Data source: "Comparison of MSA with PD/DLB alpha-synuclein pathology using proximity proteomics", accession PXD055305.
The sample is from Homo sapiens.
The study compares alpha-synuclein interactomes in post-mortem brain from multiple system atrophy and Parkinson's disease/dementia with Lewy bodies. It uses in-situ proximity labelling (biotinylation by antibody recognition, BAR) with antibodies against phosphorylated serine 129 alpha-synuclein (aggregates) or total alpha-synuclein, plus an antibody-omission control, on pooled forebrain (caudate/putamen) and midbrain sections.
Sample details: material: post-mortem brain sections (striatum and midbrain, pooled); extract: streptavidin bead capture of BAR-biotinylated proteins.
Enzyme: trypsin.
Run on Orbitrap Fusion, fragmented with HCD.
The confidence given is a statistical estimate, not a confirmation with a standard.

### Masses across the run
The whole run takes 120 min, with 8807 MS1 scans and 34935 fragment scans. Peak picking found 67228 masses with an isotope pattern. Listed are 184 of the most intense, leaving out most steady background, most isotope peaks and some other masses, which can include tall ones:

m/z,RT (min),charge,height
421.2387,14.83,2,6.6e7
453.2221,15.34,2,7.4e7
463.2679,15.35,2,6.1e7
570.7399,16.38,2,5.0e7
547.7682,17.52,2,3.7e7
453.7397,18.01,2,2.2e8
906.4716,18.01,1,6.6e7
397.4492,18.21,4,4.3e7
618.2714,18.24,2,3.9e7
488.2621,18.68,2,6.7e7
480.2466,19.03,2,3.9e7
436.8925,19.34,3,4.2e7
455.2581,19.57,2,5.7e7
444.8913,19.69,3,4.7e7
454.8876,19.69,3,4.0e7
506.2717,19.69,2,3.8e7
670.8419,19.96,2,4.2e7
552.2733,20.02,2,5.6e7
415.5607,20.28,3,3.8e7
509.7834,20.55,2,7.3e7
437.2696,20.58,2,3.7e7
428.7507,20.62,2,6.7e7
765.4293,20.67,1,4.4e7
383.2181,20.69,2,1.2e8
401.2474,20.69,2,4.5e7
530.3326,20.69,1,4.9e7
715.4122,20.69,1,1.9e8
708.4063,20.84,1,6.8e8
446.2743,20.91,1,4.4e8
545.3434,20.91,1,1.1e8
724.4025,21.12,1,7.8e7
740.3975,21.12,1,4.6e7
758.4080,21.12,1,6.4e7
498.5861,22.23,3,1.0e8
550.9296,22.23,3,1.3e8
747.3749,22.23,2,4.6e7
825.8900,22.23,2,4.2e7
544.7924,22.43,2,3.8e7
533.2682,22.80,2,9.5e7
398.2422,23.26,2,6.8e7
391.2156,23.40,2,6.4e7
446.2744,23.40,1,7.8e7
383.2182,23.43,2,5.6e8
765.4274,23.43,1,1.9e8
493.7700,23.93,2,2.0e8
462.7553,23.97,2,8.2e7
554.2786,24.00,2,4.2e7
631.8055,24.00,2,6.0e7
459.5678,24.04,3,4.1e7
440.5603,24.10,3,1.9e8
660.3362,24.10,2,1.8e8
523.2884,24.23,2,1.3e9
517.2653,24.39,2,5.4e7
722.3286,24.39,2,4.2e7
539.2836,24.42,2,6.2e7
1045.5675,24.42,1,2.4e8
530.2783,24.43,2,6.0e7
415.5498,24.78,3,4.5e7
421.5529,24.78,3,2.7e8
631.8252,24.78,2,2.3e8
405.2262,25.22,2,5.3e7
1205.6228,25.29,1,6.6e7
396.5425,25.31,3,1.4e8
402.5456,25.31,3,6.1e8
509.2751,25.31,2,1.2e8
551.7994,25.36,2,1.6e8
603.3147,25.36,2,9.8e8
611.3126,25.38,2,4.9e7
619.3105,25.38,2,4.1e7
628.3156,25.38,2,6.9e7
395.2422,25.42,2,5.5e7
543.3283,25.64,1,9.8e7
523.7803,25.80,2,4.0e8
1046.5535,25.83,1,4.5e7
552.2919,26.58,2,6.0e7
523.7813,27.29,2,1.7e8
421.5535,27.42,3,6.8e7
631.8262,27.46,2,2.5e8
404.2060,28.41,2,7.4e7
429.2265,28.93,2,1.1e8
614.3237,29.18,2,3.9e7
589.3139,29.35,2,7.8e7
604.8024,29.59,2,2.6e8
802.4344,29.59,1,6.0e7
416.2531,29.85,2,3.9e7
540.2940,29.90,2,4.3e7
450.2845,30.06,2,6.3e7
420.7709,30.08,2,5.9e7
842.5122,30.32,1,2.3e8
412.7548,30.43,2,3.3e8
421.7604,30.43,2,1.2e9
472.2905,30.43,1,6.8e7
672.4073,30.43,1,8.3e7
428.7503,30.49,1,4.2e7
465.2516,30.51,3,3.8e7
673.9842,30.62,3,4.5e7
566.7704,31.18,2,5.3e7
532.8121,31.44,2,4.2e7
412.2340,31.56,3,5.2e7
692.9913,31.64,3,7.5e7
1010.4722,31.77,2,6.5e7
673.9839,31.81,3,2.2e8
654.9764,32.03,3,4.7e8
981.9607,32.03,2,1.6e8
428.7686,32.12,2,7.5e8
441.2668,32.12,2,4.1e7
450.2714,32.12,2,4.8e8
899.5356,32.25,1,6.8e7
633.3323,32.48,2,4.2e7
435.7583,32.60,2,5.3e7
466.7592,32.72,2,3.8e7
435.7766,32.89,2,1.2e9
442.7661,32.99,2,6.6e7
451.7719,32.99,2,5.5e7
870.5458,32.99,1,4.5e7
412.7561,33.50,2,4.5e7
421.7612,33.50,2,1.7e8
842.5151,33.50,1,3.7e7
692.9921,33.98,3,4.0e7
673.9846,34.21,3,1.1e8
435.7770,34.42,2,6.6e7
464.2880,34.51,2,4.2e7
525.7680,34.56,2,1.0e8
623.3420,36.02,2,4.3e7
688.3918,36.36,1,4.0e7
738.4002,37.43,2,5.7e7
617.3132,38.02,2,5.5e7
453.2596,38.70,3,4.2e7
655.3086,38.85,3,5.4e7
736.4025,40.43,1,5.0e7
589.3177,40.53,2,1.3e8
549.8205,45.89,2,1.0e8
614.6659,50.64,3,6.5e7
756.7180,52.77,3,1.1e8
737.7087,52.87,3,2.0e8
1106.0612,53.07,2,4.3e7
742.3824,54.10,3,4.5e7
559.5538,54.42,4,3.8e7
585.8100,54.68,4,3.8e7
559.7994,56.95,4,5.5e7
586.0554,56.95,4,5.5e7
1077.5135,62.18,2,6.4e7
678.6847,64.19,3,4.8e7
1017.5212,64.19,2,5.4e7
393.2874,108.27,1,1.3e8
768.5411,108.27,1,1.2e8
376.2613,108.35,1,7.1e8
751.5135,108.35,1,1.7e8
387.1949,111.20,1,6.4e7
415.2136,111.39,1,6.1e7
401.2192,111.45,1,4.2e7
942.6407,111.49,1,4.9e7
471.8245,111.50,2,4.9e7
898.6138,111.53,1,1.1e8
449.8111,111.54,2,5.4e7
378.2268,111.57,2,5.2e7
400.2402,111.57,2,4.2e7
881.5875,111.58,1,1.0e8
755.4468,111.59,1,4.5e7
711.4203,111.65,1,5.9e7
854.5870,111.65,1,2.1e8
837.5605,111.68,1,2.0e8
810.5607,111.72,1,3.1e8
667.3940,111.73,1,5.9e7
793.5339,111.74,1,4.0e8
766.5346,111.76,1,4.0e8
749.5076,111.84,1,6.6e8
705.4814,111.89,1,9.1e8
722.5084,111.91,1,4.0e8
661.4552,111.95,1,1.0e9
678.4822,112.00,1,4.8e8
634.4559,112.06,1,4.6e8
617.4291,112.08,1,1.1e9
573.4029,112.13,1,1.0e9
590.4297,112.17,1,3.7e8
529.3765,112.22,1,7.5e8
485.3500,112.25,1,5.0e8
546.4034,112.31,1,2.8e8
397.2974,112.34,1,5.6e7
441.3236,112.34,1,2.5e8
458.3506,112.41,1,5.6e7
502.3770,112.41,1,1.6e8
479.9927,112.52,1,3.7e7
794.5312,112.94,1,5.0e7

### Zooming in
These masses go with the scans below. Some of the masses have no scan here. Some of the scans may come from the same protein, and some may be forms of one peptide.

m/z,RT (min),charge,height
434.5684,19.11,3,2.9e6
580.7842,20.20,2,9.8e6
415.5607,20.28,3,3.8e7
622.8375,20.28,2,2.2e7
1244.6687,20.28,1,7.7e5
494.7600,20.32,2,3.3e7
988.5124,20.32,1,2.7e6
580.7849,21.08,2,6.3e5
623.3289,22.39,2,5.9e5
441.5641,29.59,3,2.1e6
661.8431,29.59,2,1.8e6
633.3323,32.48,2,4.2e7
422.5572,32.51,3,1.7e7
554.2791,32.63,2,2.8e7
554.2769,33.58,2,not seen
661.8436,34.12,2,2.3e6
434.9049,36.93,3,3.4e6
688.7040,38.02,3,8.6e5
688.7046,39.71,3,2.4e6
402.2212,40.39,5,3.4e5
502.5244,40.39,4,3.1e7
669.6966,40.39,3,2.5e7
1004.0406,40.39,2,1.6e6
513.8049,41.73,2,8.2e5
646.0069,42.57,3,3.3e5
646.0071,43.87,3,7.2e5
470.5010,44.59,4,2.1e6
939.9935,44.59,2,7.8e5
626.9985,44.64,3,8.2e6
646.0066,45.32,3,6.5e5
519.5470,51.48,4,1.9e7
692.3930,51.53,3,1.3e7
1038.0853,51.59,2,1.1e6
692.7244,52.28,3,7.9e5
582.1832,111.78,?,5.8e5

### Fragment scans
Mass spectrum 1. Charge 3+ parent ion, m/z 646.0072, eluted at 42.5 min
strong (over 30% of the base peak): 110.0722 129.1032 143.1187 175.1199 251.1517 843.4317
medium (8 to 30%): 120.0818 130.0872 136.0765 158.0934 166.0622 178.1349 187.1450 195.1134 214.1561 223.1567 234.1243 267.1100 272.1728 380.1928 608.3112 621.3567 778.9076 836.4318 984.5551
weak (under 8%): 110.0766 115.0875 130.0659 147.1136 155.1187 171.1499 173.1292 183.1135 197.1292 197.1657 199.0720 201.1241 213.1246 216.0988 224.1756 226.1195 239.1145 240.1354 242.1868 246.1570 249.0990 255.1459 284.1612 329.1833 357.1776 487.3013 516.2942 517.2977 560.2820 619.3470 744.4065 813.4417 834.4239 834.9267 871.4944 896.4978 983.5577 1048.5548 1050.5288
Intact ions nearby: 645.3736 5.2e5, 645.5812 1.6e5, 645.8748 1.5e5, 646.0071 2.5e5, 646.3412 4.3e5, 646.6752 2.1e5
Marked peaks: y(1) 175.1199; y(2) 246.1570; y(4) 487.3013; y(6) 744.4065; y(10)^2+ 621.3567; y(12)^2+ 778.9076; y(13)^2+ 843.4317; y(14)^3+ 608.3112; b(2) 251.1517; b(3) 380.1928; y(1)-NH3 158.0934; y(13)-H2O^2+ 834.4239; a(2) 223.1567; H immonium 110.0722; y(13)-H2O^2+ M+1 834.9267
Putative peptide: IHEE[Carbamidomethyl]EVRELQEQLAR [0.35]; else IHEEE[Carbamidomethyl]VRELQEQLAR [0.35]

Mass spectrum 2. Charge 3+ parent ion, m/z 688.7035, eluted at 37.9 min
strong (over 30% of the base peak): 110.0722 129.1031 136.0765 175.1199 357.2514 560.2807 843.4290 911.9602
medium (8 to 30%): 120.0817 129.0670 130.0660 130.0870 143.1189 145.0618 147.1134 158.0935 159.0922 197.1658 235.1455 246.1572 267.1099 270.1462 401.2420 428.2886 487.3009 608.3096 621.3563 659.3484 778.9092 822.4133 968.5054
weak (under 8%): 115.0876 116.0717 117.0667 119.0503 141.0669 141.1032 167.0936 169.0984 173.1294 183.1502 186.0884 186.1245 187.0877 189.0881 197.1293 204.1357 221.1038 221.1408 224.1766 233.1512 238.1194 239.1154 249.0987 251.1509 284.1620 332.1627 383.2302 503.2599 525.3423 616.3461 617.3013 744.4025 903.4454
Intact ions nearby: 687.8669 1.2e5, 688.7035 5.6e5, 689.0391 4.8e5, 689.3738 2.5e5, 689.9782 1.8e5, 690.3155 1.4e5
Marked peaks: y(1) 175.1199; y(2) 246.1572; y(4) 487.3009; y(5) 616.3461; y(6) 744.4025; y(10)^2+ 621.3563; y(12)^2+ 778.9092; y(13)^2+ 843.4290; y(14)^2+ 911.9602; y(14)^3+ 608.3096; y(15)^2+ 968.5054; y(1)-NH3 158.0935; y(14)-NH3^2+ 903.4454; b(2)-H2O 224.1766; H immonium 110.0722
Putative peptide: KIHEE[Carbamidomethyl]EVRELQEQLAR [0.35]; else KIHEEE[Carbamidomethyl]VRELQEQLAR [0.35]

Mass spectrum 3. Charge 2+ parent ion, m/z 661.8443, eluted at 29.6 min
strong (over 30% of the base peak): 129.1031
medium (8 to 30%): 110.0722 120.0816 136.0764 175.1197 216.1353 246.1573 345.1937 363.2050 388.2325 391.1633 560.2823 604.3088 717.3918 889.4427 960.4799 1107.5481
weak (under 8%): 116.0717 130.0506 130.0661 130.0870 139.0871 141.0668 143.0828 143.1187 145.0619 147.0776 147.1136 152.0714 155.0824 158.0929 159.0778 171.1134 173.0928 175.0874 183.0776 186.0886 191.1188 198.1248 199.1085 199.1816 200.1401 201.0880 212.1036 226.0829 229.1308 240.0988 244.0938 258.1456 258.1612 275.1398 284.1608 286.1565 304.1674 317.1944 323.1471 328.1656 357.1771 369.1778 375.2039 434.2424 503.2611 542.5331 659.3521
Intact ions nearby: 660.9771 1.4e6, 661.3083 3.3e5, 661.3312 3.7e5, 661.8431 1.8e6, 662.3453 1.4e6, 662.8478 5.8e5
Marked peaks: y(1) 175.1197; y(2) 246.1573; y(3) 317.1944; y(4) 388.2325; y(5) 503.2611; y(6) 604.3088; y(7) 717.3918; y(8) 889.4427; y(9) 960.4799; y(10) 1107.5481; b(2) 216.1353; b(3) 363.2050; b(4) 434.2424; y(1)-NH3 158.0929; y(2)-NH3 229.1308; b(2)-H2O 198.1248; b(2)-NH3 199.1085; b(3)-H2O 345.1937; AA internal 143.0828; AD[Carbamidomethyl] internal 244.0938; AD[Carbamidomethyl]L internal 357.1771; FAD[Carbamidomethyl] internal 391.1633; F immonium 120.0816
Putative peptide: SKFAD[Carbamidomethyl]LTDAAAR [0.90]

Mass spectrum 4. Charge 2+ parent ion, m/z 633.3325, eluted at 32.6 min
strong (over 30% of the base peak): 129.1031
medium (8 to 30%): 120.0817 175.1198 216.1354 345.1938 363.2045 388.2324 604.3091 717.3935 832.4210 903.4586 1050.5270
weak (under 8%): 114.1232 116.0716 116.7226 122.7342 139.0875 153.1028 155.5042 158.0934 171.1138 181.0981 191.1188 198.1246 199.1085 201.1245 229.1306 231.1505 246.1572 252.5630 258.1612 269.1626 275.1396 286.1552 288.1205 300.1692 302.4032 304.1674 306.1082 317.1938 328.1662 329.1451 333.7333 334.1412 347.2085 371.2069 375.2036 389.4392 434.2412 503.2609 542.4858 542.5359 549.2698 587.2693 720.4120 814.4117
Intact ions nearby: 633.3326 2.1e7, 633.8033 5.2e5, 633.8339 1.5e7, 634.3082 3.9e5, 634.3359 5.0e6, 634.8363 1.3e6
Against scan 3, the neutral mass is about 57.02 Da lighter. The peaks in common include that scan's b(4), y(1), y(2), y(3), y(4), y(5), y(6) and y(7). Moved by the same mass: that scan's y(8) to 832.4210, y(9) to 903.4586, y(10) to 1050.5270.
Marked peaks: y(1) 175.1198; y(2) 246.1572; y(3) 317.1938; y(4) 388.2324; y(5) 503.2609; y(6) 604.3091; y(7) 717.3935; y(8) 832.4210; y(9) 903.4586; y(10) 1050.5270; b(2) 216.1354; b(3) 363.2045; b(4) 434.2412; b(5) 549.2698; y(1)-NH3 158.0934; y(2)-NH3 229.1306; y(3)-NH3 300.1692; y(4)-NH3 371.2069; y(8)-H2O 814.4117; b(2)-H2O 198.1246; b(2)-NH3 199.1085; b(3)-H2O 345.1938; TDA internal 288.1205; DAAA internal 329.1451; FAD internal 334.1412; KFA internal 347.2085; F immonium 120.0817
Putative peptide: SKFADLTDAAAR [0.99]

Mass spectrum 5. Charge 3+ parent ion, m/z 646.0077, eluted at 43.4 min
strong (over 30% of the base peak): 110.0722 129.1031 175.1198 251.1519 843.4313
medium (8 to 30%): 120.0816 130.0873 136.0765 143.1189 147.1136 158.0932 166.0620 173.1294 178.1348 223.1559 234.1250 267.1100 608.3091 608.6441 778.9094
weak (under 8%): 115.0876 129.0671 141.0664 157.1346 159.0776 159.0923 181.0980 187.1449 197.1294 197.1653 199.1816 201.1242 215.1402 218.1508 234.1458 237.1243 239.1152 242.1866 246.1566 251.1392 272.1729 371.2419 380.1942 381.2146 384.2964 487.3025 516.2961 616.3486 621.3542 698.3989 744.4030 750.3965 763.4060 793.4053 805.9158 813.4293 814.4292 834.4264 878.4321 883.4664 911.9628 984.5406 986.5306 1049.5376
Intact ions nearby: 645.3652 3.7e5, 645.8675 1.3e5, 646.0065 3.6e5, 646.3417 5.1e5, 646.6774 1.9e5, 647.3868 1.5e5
Marked peaks: y(1) 175.1198; y(2) 246.1566; y(4) 487.3025; y(5) 616.3486; y(6) 744.4030; y(8) 986.5306; y(10)^2+ 621.3542; y(12)^2+ 778.9094; y(13)^2+ 843.4313; y(14)^2+ 911.9628; y(14)^3+ 608.3091; b(2) 251.1519; b(3) 380.1942; y(1)-NH3 158.0932; y(13)-H2O^2+ 834.4264; a(2) 223.1559; HE-CO internal 239.1152; HE internal 267.1100; H immonium 110.0722; y(14)^3+ M+1 608.6441
Putative peptide: IHEEE[Carbamidomethyl]VRELQEQLAR [0.35]; else IHEE[Carbamidomethyl]EVRELQEQLAR [0.35]

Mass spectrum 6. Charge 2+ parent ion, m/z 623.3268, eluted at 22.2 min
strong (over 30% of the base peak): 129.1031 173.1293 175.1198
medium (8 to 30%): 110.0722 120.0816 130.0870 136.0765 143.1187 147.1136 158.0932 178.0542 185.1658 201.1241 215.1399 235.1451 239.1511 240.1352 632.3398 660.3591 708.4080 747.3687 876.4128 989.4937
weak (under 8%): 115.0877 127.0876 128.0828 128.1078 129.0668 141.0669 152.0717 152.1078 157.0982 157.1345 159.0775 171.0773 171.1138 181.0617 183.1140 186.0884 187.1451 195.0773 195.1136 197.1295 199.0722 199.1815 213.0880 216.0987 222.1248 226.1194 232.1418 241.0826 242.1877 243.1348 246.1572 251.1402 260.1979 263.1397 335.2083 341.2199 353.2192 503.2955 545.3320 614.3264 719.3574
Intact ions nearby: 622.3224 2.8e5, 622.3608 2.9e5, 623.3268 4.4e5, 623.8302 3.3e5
Marked peaks: y(1) 175.1198; y(4) 503.2955; y(5) 632.3398; y(6) 747.3687; y(7) 876.4128; y(8) 989.4937; y(1)-NH3 158.0932; b(2)-H2O 239.1511; b(2)-NH3 240.1352; b(3)-NH3 353.2192
Putative peptide: QKLQ[Deamidated]DETNLR [0.99]

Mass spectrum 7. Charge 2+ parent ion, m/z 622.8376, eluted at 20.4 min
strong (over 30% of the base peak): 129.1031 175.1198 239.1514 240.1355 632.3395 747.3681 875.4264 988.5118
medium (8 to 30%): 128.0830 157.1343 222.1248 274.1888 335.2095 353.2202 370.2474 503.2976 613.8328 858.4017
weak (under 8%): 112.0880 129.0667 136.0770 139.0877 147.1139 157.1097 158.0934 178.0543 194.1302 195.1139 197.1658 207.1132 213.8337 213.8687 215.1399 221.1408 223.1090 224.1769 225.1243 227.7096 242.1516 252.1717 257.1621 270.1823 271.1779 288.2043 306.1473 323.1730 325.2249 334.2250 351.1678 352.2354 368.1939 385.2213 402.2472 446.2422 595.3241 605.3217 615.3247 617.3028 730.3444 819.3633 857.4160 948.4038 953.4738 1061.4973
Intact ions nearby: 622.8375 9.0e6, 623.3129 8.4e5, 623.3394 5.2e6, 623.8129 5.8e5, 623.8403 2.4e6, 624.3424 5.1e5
Relative to scan 6, this peptide measures about 0.98 Da lighter. Shared peaks include that scan's y(1), y(4), y(5) and y(6). Shifted by that mass: that scan's y(7) to 875.4264, y(8) to 988.5118.
Marked peaks: y(1) 175.1198; y(2) 288.2043; y(3) 402.2472; y(4) 503.2976; y(5) 632.3395; y(6) 747.3681; y(7) 875.4264; y(8) 988.5118; b(2) 257.1621; b(3) 370.2474; y(1)-H2O 157.1097; y(1)-NH3 158.0934; y(2)-NH3 271.1779; y(3)-NH3 385.2213; y(6)-NH3 730.3444; y(7)-H2O 857.4160; y(7)-NH3 858.4017; b(2)-H2O 239.1514; b(2)-NH3 240.1355; b(3)-H2O 352.2354; b(3)-NH3 353.2202; b(5)-H2O 595.3241; parent-H2O^2+ 613.8328; LQ internal 242.1516; R-NH3 immonium 112.0880
Putative peptide: QKLQDETNLR [0.99]

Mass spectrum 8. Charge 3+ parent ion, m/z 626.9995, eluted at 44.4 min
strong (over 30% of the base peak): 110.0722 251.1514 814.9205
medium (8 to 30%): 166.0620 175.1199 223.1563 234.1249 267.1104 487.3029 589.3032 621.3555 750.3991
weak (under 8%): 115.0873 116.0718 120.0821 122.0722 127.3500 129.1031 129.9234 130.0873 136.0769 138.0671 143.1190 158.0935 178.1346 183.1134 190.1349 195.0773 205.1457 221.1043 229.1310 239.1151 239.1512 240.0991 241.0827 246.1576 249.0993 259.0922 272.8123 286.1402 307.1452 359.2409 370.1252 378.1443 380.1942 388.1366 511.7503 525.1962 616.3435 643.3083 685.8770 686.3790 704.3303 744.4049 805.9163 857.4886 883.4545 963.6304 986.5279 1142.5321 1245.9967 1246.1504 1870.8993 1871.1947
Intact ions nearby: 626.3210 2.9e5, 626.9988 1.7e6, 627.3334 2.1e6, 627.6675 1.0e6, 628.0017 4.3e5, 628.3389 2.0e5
Marked peaks: y(1) 175.1199; y(2) 246.1576; y(3) 359.2409; y(4) 487.3029; y(5) 616.3435; y(6) 744.4049; y(7) 857.4886; y(8) 986.5279; y(10)^2+ 621.3555; y(11)^2+ 685.8770; y(12)^2+ 750.3991; y(13)^2+ 814.9205; y(14)^2+ 883.4545; y(14)^3+ 589.3032; b(2) 251.1514; b(3) 380.1942; b(8)^2+ 511.7503; y(1)-NH3 158.0935; y(2)-NH3 229.1310; y(13)-H2O^2+ 805.9163; a(2) 223.1563; HE-CO internal 239.1151; EE-H2O internal 241.0827; HE-H2O internal 249.0993; EE internal 259.0922; HE internal 267.1104; EEE-H2O internal 370.1252; EEE internal 388.1366; HEEE internal 525.1962; H immonium 110.0722
Putative peptide: IHEEEVRELQEQLAR [0.99]

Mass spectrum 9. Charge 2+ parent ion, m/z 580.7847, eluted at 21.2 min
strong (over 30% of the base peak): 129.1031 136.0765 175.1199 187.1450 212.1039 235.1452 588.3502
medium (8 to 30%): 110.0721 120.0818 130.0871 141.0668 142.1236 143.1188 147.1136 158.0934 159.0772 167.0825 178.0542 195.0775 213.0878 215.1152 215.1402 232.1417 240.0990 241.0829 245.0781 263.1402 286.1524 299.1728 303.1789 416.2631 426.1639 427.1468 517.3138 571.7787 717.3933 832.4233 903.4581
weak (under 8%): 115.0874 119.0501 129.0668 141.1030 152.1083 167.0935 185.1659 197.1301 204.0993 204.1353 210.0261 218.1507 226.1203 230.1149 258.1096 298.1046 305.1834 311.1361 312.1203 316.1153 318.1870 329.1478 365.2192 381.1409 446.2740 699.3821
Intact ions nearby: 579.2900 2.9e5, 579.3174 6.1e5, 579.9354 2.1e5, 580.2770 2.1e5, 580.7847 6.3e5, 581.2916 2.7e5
Marked peaks: no assignments
Putative peptide: none found

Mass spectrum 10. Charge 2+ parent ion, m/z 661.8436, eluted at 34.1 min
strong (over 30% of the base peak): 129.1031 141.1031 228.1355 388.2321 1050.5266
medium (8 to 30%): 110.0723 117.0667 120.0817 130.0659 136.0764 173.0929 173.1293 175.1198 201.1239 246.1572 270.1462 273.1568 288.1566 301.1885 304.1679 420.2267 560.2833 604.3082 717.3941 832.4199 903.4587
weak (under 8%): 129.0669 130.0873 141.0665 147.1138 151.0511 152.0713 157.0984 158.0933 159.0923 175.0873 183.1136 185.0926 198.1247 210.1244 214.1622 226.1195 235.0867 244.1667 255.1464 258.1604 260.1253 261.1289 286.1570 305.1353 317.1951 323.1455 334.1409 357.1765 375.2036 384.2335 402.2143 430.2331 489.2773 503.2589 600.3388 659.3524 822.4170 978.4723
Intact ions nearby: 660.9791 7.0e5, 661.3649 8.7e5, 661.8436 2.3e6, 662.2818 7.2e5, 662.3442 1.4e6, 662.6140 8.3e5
The same precursor as scan 3, but 5 min later. A modification may sit on another residue here, which would move the fragments between the two sites. Shared peaks include that scan's y(1), y(2), y(3), y(4), y(5), y(6) and y(7).
Marked peaks: y(1) 175.1198; y(2) 246.1572; y(3) 317.1951; y(4) 388.2321; y(5) 503.2589; y(6) 604.3082; y(7) 717.3941; y(8) 832.4199; y(9) 903.4587; y(10) 1050.5266; b(2) 273.1568; b(3) 420.2267; y(1)-NH3 158.0933; b(2)-H2O 255.1464; b(3)-H2O 402.2143; a(1) 117.0667; FAD internal 334.1409; F immonium 120.0817
Putative peptide: [Carbamidomethyl]-SKFADLTDAAAR [0.65]; else SK[Carbamidomethyl]FADLTDAAAR [0.05]

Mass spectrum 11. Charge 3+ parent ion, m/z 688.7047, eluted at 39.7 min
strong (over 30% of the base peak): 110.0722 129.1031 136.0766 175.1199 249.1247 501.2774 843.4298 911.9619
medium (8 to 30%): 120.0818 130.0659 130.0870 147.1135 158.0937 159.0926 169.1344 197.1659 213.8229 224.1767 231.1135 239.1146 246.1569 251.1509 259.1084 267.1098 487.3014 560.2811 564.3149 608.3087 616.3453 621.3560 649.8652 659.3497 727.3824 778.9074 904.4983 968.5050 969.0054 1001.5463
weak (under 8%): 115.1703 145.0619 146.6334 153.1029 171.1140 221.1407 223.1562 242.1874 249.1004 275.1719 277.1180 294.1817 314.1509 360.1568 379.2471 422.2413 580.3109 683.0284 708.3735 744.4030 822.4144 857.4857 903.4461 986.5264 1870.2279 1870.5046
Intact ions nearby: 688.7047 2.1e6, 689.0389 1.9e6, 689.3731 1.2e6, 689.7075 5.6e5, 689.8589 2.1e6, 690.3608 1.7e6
Marked peaks: y(1) 175.1199; y(2) 246.1569; y(4) 487.3014; y(5) 616.3453; y(6) 744.4030; y(7) 857.4857; y(8) 986.5264; y(10)^2+ 621.3560; y(12)^2+ 778.9074; y(13)^2+ 843.4298; y(14)^2+ 911.9619; y(14)^3+ 608.3087; y(15)^2+ 968.5050; b(2) 242.1874; b(3) 379.2471; y(1)-NH3 158.0937; y(6)-NH3 727.3824; y(14)-NH3^2+ 903.4461; b(2)-H2O 224.1767; parent-NH3^3+ 683.0284; H immonium 110.0722; y(15)^2+ M+1 969.0054
Putative peptide: KIHEEE[Carbamidomethyl]VRELQEQLAR [0.35]; else KIHEE[Carbamidomethyl]EVRELQEQLAR [0.35]; else KIHEEEVRE[Carbamidomethyl]LQEQLAR [0.05]

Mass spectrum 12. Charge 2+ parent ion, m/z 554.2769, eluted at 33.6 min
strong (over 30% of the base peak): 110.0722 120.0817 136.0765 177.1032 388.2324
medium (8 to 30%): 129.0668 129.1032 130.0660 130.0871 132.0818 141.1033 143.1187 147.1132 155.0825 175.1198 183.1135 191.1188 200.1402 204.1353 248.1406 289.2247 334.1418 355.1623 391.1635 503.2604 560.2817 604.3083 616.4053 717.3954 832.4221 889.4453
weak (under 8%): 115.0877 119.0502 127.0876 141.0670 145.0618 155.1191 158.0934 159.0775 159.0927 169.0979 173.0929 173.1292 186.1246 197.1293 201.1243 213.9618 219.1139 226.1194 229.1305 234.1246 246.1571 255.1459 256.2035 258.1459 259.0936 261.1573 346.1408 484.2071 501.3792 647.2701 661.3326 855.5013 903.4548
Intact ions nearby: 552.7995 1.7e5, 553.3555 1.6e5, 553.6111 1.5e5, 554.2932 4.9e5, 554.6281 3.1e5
Marked peaks: y(1) 175.1198; y(2) 246.1571; y(4) 388.2324; y(5) 503.2604; y(6) 604.3083; y(7) 717.3954; y(8) 832.4221; y(9) 903.4548; b(3) 391.1635; y(1)-NH3 158.0934; y(2)-NH3 229.1305; a(1) 177.1032; a(2) 248.1406; F immonium 120.0817
Putative peptide: [Carbamidomethyl]-FADLTDAAAR [0.40]; else FAD[Carbamidomethyl]LTDAAAR [0.35]

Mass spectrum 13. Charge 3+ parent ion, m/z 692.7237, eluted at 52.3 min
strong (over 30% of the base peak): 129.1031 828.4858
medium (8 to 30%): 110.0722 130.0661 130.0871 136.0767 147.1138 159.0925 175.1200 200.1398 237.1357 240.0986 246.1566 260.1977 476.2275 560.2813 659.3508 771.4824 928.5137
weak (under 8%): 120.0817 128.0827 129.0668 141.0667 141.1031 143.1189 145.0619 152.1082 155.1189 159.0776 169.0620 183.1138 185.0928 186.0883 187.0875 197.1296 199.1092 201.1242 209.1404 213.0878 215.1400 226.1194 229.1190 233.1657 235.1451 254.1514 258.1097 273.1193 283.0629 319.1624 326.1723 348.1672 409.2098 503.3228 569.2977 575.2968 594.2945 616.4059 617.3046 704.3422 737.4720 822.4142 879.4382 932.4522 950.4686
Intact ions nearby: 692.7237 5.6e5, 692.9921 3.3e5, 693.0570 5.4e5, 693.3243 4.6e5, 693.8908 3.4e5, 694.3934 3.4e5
Marked peaks: y(1) 147.1138; y(2) 260.1977; y(5) 503.3228; y(6) 616.4059; y(8) 828.4858; b(2) 258.1097; b(8) 950.4686; y(1)-H2O 129.1031; y(1)-NH3 130.0871; b(2)-H2O 240.0986; b(4)-H2O 476.2275; b(5)-H2O 575.2968; b(6)-H2O 704.3422; b(7)-H2O^2+ 409.2098; b(8)-H2O 932.4522; PDL internal 326.1723; PDLTAA internal 569.2977; H immonium 110.0722
Putative peptide: Q[Deamidated]QVHVELDVAKPDLTAALK [0.65]; else QQ[Deamidated]VHVELDVAKPDLTAALK [0.15]; else QQVHVELDVAKPDLTAALK via the M+1 peak [0.05]

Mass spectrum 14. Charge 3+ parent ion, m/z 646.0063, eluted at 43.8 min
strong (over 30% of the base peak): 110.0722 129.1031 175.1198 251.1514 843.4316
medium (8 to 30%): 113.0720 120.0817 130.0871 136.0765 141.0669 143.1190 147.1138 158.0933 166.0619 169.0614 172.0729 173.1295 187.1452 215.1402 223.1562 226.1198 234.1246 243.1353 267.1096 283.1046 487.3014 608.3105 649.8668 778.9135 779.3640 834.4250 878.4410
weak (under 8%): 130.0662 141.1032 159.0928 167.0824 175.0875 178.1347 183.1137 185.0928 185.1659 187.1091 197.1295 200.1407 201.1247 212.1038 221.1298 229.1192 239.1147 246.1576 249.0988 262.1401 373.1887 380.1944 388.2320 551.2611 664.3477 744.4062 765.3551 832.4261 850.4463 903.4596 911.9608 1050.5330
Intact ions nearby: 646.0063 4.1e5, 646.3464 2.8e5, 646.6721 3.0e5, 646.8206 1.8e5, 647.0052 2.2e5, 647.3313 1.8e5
Relative to scan 8, the neutral mass is about 57.02 Da heavier. Recurring here: scan 8's b(2), b(3), y(1), y(2), y(4) and y(6). Moved by the same mass, divided by the ion's charge: scan 8's y(10)^2+ to 649.8668, y(12)^2+ to 778.9135, y(13)^2+ to 843.4316, y(14)^2+ to 911.9608, y(14)^3+ to 608.3105.
Marked peaks: y(1) 175.1198; y(2) 246.1576; y(4) 487.3014; y(6) 744.4062; y(10)^2+ 649.8668; y(12)^2+ 778.9135; y(13)^2+ 843.4316; y(14)^2+ 911.9608; y(14)^3+ 608.3105; b(2) 251.1514; b(3) 380.1944; y(1)-NH3 158.0933; y(13)-H2O^2+ 834.4250; a(2) 223.1562; H immonium 110.0722
Putative peptide: IHEEEVRE[Carbamidomethyl]LQEQLAR [0.60]

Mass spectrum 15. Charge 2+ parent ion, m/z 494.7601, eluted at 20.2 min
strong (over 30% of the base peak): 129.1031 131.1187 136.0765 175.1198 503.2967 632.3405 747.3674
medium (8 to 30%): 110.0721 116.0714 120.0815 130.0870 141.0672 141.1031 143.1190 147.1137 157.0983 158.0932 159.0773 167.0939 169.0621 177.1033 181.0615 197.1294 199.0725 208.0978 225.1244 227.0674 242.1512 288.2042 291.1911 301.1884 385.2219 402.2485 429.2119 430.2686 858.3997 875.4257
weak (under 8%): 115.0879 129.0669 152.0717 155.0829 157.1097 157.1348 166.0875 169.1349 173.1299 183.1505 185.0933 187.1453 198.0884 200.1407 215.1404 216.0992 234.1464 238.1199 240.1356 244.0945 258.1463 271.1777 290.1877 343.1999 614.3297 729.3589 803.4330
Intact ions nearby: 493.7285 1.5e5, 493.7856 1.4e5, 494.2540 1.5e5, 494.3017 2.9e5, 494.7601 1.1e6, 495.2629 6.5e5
Compared with scan 7, the neutral mass is about 256.15 Da lighter. Recurring here: scan 7's y(1), y(2), y(3), y(4), y(5), y(6) and y(7).
Marked peaks: y(1) 175.1198; y(2) 288.2042; y(3) 402.2485; y(4) 503.2967; y(5) 632.3405; y(6) 747.3674; y(7) 875.4257; b(2) 242.1512; y(1)-H2O 157.1097; y(1)-NH3 158.0932; y(2)-NH3 271.1777; y(3)-NH3 385.2219; y(5)-H2O 614.3297; y(6)-H2O 729.3589; y(7)-NH3 858.3997; y(7)-H2O^2+ 429.2119; b(2)-NH3 225.1244; TN-H2O internal 198.0884; TN internal 216.0992; QD internal 244.0945
Putative peptide: LQDETNLR [0.99]

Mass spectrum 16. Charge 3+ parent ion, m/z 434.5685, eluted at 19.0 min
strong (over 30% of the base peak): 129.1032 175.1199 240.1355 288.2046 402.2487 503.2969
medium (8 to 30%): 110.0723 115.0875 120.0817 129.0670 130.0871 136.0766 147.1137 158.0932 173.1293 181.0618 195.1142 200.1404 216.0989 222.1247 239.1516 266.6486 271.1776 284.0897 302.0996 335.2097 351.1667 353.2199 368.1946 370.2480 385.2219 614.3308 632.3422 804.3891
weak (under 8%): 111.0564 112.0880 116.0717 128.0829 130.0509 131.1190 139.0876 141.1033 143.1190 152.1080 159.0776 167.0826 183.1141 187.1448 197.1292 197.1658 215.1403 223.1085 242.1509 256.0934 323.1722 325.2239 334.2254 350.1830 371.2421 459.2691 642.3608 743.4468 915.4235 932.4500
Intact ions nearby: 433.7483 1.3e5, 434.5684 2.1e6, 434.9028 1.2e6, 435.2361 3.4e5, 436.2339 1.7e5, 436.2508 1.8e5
Compared with scan 7, the neutral mass is about 57.02 Da heavier. The peaks in common include that scan's b(3), y(1), y(2), y(3), y(4) and y(5). Moved by the same mass: that scan's y(6) to 804.3891, y(7) to 932.4500.
Marked peaks: y(1) 175.1199; y(2) 288.2046; y(3) 402.2487; y(4) 503.2969; y(5) 632.3422; y(6) 804.3891; y(7) 932.4500; b(3) 370.2480; y(1)-NH3 158.0932; y(2)-NH3 271.1776; y(3)-NH3 385.2219; y(5)-H2O 614.3308; y(7)-NH3 915.4235; b(2)-H2O 239.1516; b(2)-NH3 240.1355; b(2)-H2O^2+ 120.0817; b(3)-NH3 353.2199; TN internal 216.0989; LQ internal 242.1509; D[Carbamidomethyl]E-H2O internal 284.0897; D[Carbamidomethyl]E internal 302.0996; R-NH3 immonium 112.0880
Putative peptide: QKLQD[Carbamidomethyl]ETNLR [0.75]

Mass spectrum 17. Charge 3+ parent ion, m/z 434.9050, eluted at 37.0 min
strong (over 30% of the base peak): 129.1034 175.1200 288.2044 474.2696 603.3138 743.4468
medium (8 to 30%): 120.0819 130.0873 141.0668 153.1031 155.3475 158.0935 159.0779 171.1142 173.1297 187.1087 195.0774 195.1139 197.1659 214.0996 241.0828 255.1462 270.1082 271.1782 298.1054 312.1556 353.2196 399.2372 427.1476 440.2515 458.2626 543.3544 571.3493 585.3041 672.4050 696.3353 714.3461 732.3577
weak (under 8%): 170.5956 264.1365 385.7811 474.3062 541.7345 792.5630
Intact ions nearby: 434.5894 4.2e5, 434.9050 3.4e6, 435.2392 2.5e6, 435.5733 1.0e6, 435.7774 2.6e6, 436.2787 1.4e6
Marked peaks: y(1) 175.1200; y(2) 288.2044; y(3) 474.2696; y(4) 603.3138; y(5) 732.3577; b(4) 458.2626; b(5) 571.3493; y(1)-NH3 158.0935; y(2)-NH3 271.1782; y(4)-H2O 585.3041; y(5)-H2O 714.3461; b(3)-H2O 353.2196; b(4)-H2O 440.2515; a(5) 543.3544
Putative peptide: KIESLEEE[Carbamidomethyl]IR [0.60]; else KIESLEE[Carbamidomethyl]EIR [0.10]

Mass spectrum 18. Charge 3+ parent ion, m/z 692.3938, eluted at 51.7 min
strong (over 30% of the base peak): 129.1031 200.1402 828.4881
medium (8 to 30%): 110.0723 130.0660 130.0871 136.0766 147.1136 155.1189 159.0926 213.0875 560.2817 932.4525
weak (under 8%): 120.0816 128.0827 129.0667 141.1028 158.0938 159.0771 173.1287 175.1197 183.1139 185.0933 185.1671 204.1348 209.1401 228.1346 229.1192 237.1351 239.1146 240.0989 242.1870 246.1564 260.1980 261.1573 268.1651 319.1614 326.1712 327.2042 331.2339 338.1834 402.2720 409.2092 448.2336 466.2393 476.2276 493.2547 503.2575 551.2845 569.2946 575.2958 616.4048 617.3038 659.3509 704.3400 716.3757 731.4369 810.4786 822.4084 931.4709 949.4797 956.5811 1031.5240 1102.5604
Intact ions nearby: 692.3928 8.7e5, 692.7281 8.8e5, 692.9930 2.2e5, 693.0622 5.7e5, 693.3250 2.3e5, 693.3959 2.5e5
Marked peaks: y(1) 147.1136; y(2) 260.1980; y(3) 331.2339; y(4) 402.2720; y(6) 616.4048; y(7) 731.4369; y(8) 828.4881; y(9) 956.5811; b(4) 493.2547; b(8) 949.4797; y(1)-H2O 129.1031; y(1)-NH3 130.0871; y(2)-H2O 242.1870; y(8)-H2O 810.4786; b(2)-H2O 239.1146; b(2)-NH3 240.0989; b(3)-H2O 338.1834; b(4)-NH3 476.2276; b(5)-NH3 575.2958; b(6)-NH3 704.3400; b(8)-H2O 931.4709; b(8)-NH3 932.4525; b(8)-H2O^2+ 466.2393; b(9)-NH3 1031.5240; b(10)-NH3 1102.5604; b(10)-H2O^2+ 551.2845; PDL internal 326.1712; PDLTAA internal 569.2946; H immonium 110.0723
Putative peptide: QQVHVELDVAKPDLTAALK [0.99]

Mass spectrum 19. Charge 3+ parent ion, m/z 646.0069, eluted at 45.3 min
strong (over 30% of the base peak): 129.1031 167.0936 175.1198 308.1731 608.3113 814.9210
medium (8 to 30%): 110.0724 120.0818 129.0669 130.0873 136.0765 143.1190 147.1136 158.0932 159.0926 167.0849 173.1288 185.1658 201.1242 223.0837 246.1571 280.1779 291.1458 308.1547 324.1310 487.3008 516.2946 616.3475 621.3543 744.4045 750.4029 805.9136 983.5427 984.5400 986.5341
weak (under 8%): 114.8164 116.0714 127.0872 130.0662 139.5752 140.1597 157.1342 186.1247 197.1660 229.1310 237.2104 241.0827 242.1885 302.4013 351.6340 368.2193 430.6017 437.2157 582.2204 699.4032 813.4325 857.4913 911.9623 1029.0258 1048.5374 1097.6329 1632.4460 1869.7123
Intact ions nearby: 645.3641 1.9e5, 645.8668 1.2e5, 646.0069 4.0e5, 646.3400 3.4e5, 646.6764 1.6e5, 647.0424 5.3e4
Relative to scan 8, the neutral mass is about 57.02 Da heavier. The peaks in common include that scan's y(4), y(5), y(6), y(7), y(8), y(10)^2+, y(12)^2+ and y(13)^2+. Moved by the same mass, divided by the ion's charge: that scan's b(2) to 308.1731, b(3) to 437.2157, y(14)^2+ to 911.9623, y(14)^3+ to 608.3113.
Marked peaks: y(1) 175.1198; y(2) 246.1571; y(4) 487.3008; y(5) 616.3475; y(6) 744.4045; y(7) 857.4913; y(8) 986.5341; y(10)^2+ 621.3543; y(12)^2+ 750.4029; y(13)^2+ 814.9210; y(14)^2+ 911.9623; y(14)^3+ 608.3113; b(2) 308.1731; b(3) 437.2157; y(1)-NH3 158.0932; y(2)-NH3 229.1310; y(13)-H2O^2+ 805.9136; a(2) 280.1779; H[Carbamidomethyl]EEE internal 582.2204; H immonium 110.0724
Putative peptide: IH[Carbamidomethyl]EEEVRELQEQLAR [0.80]; else [Carbamidomethyl]-IHEEEVRELQEQLAR [0.10]

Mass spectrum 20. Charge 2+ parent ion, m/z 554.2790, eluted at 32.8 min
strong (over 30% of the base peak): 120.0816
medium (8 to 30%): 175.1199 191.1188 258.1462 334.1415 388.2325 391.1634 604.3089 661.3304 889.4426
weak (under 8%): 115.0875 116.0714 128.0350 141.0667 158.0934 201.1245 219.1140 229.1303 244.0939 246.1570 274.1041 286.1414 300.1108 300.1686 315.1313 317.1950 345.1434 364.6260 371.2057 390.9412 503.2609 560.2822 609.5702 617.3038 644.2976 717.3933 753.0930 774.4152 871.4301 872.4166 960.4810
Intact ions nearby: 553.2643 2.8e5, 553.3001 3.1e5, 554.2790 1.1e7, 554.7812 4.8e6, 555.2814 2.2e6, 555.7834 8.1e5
Relative to scan 4, the neutral mass is about 158.11 Da lighter. Shared peaks include scan 4's y(1), y(2), y(3) and y(4).
Marked peaks: y(1) 175.1199; y(2) 246.1570; y(3) 317.1950; y(4) 388.2325; y(5) 560.2822; y(6) 661.3304; y(7) 774.4152; y(8) 889.4426; y(9) 960.4810; b(2) 219.1140; b(3) 334.1415; y(1)-NH3 158.0934; y(2)-NH3 229.1303; y(3)-NH3 300.1686; y(4)-NH3 371.2057; y(6)-NH3 644.2976; y(8)-H2O 871.4301; y(8)-NH3 872.4166; a(2) 191.1188; D[Carbamidomethyl]A internal 244.0939; TD[Carbamidomethyl] internal 274.1041; D[Carbamidomethyl]AA internal 315.1313; TD[Carbamidomethyl]A internal 345.1434; F immonium 120.0816
Putative peptide: FADLTD[Carbamidomethyl]AAAR [0.50]; else FAD[Carbamidomethyl]LTDAAAR [0.20]

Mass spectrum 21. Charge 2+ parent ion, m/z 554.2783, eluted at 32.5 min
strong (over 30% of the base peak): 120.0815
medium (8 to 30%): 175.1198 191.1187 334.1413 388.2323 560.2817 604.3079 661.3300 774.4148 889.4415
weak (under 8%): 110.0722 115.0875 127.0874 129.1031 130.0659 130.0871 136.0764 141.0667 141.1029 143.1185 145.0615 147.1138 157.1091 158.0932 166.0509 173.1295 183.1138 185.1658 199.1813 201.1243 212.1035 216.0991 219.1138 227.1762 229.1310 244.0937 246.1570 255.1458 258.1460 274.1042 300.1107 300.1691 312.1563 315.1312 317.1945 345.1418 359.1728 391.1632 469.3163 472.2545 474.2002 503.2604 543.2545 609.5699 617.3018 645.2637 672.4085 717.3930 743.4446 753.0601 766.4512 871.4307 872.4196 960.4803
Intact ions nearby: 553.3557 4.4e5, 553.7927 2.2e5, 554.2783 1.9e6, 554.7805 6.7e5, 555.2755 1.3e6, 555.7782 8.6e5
Against scan 4, the neutral mass is about 158.11 Da lighter. The peaks in common include scan 4's y(1), y(2), y(3) and y(4).
Marked peaks: y(1) 175.1198; y(2) 246.1570; y(3) 317.1945; y(4) 388.2323; y(5) 560.2817; y(6) 661.3300; y(7) 774.4148; y(8) 889.4415; y(9) 960.4803; b(2) 219.1138; b(3) 334.1413; y(1)-H2O 157.1091; y(1)-NH3 158.0932; y(2)-NH3 229.1310; y(3)-NH3 300.1691; y(5)-NH3 543.2545; y(8)-H2O 871.4307; y(8)-NH3 872.4196; a(2) 191.1187; D[Carbamidomethyl]A-CO internal 216.0991; D[Carbamidomethyl]A internal 244.0937; TD[Carbamidomethyl] internal 274.1042; D[Carbamidomethyl]AA internal 315.1312; TD[Carbamidomethyl]A internal 345.1418; F immonium 120.0815
Putative peptide: FADLTD[Carbamidomethyl]AAAR [0.70]

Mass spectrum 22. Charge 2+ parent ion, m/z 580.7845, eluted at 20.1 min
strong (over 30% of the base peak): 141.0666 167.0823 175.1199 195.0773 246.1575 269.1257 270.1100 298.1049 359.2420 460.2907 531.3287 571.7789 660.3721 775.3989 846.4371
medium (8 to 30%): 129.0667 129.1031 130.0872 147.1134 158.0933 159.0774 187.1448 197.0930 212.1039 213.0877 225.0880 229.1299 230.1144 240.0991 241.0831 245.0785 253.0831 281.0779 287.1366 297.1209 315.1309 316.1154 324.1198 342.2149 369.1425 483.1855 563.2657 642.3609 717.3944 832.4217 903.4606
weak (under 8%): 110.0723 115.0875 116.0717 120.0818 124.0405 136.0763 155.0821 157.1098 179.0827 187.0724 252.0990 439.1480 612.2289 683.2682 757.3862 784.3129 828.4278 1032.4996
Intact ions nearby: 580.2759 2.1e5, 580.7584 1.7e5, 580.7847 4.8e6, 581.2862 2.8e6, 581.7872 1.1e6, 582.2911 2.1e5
Marked peaks: y(1) 175.1199; y(2) 246.1575; y(3) 359.2420; y(4) 460.2907; y(5) 531.3287; y(6) 660.3721; y(7) 775.3989; y(8) 846.4371; y(9) 1032.4996; b(2) 315.1309; y(1)-H2O 157.1098; y(1)-NH3 158.0933; y(2)-NH3 229.1299; y(3)-NH3 342.2149; y(6)-H2O 642.3609; y(7)-H2O 757.3862; y(8)-H2O 828.4278; b(2)-H2O 297.1209; b(2)-NH3 298.1049; b(3)-NH3 369.1425; b(4)-H2O 483.1855; b(5)-H2O 612.2289; b(6)-H2O 683.2682; b(7)-H2O 784.3129; a(2) 287.1366; parent-H2O^2+ 571.7789; AD-CO internal 159.0774; AD internal 187.0724; DE internal 245.0785; ADE internal 316.1154
Putative peptide: QE[Carbamidomethyl]ADEATLAR [0.75]

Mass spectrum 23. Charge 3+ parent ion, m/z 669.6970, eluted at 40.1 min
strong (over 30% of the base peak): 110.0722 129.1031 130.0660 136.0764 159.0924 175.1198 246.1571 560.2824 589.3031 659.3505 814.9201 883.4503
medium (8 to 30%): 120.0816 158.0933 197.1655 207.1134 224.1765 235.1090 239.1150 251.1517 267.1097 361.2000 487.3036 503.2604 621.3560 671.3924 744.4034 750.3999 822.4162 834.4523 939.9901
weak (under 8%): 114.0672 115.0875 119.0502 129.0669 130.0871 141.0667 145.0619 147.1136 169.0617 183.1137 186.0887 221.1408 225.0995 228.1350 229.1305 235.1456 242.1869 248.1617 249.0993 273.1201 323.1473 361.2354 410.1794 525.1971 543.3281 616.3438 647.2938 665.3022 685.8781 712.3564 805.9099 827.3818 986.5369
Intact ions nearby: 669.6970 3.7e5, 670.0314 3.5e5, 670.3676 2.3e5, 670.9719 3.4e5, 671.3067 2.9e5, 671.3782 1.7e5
Relative to scan 8, this peptide measures about 128.09 Da heavier. Shared peaks include that scan's y(6), y(8), y(10)^2+, y(11)^2+, y(12)^2+, y(13)^2+, y(14)^2+ and y(14)^3+.
Marked peaks: y(1) 175.1198; y(2) 246.1571; y(4) 487.3036; y(5) 616.3438; y(6) 744.4034; y(8) 986.5369; y(10)^2+ 621.3560; y(11)^2+ 685.8781; y(12)^2+ 750.3999; y(13)^2+ 814.9201; y(14)^2+ 883.4503; y(14)^3+ 589.3031; y(15)^2+ 939.9901; b(2) 242.1869; y(1)-NH3 158.0933; y(2)-NH3 229.1305; y(13)-H2O^2+ 805.9099; b(2)-H2O 224.1765; b(3)-H2O 361.2354; HEEE internal 525.1971; H immonium 110.0722
Putative peptide: KIHEEEVRELQEQLAR [0.99]

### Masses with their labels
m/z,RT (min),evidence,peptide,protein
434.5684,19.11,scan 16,QKLQD[Carbamidomethyl]ETNLR (uncertain),"GFAP, if the peptide is right"
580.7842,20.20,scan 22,QE[Carbamidomethyl]ADEATLAR (uncertain),"GFAP, if the peptide is right"
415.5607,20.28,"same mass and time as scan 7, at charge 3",QKLQDETNLR,GFAP
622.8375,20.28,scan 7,QKLQDETNLR,GFAP
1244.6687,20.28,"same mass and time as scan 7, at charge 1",QKLQDETNLR,GFAP
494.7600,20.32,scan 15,LQDETNLR,GFAP
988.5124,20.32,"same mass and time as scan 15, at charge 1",LQDETNLR,GFAP
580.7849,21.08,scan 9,unlabelled,-
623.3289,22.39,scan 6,QKLQ[Deamidated]DETNLR,GFAP
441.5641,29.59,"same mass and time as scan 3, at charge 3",SKFAD[Carbamidomethyl]LTDAAAR,GFAP
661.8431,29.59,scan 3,SKFAD[Carbamidomethyl]LTDAAAR,GFAP
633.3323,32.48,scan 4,SKFADLTDAAAR,GFAP
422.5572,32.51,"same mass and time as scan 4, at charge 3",SKFADLTDAAAR,GFAP
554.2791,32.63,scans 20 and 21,FADLTD[Carbamidomethyl]AAAR (uncertain),"GFAP, if the peptide is right"
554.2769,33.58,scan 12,[Carbamidomethyl]-FADLTDAAAR (only a guess),"GFAP, if the peptide is right"
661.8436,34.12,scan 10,[Carbamidomethyl]-SKFADLTDAAAR (uncertain),"GFAP, if the peptide is right"
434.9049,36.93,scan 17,KIESLEEE[Carbamidomethyl]IR (uncertain),"GFAP, if the peptide is right"
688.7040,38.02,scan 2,KIHEE[Carbamidomethyl]EVRELQEQLAR (only a guess),"GFAP, if the peptide is right"
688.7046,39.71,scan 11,KIHEEE[Carbamidomethyl]VRELQEQLAR (only a guess),"GFAP, if the peptide is right"
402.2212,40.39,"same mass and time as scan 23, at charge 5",KIHEEEVRELQEQLAR,GFAP
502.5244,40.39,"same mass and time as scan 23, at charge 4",KIHEEEVRELQEQLAR,GFAP
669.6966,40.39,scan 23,KIHEEEVRELQEQLAR,GFAP
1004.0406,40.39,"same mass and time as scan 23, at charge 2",KIHEEEVRELQEQLAR,GFAP
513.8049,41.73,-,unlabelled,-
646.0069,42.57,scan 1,IHEE[Carbamidomethyl]EVRELQEQLAR (only a guess),"GFAP, if the peptide is right"
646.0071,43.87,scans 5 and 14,IHEEEVRE[Carbamidomethyl]LQEQLAR (uncertain),"GFAP, if the peptide is right"
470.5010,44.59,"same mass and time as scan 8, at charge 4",IHEEEVRELQEQLAR,GFAP
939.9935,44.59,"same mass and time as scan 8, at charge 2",IHEEEVRELQEQLAR,GFAP
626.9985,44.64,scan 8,IHEEEVRELQEQLAR,GFAP
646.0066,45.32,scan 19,IH[Carbamidomethyl]EEEVRELQEQLAR (site uncertain),GFAP
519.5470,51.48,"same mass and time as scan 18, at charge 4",QQVHVELDVAKPDLTAALK,GFAP
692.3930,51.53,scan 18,QQVHVELDVAKPDLTAALK,GFAP
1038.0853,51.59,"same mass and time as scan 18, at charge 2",QQVHVELDVAKPDLTAALK,GFAP
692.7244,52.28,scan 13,Q[Deamidated]QVHVELDVAKPDLTAALK (modification uncertain),GFAP
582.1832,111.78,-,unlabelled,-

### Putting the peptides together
- Scans 3, 4, 6, 7, 8, 13, 15, 18, 19 and 23: 6 peptides of Glial fibrillary acidic protein (GFAP, P14136). These scans cover residues 153-162, 202-236 and 259-270 of its 432 residues. Scans 1, 2, 5, 10, 11, 12, 14, 16, 17, 20, 21 and 22 may belong here too.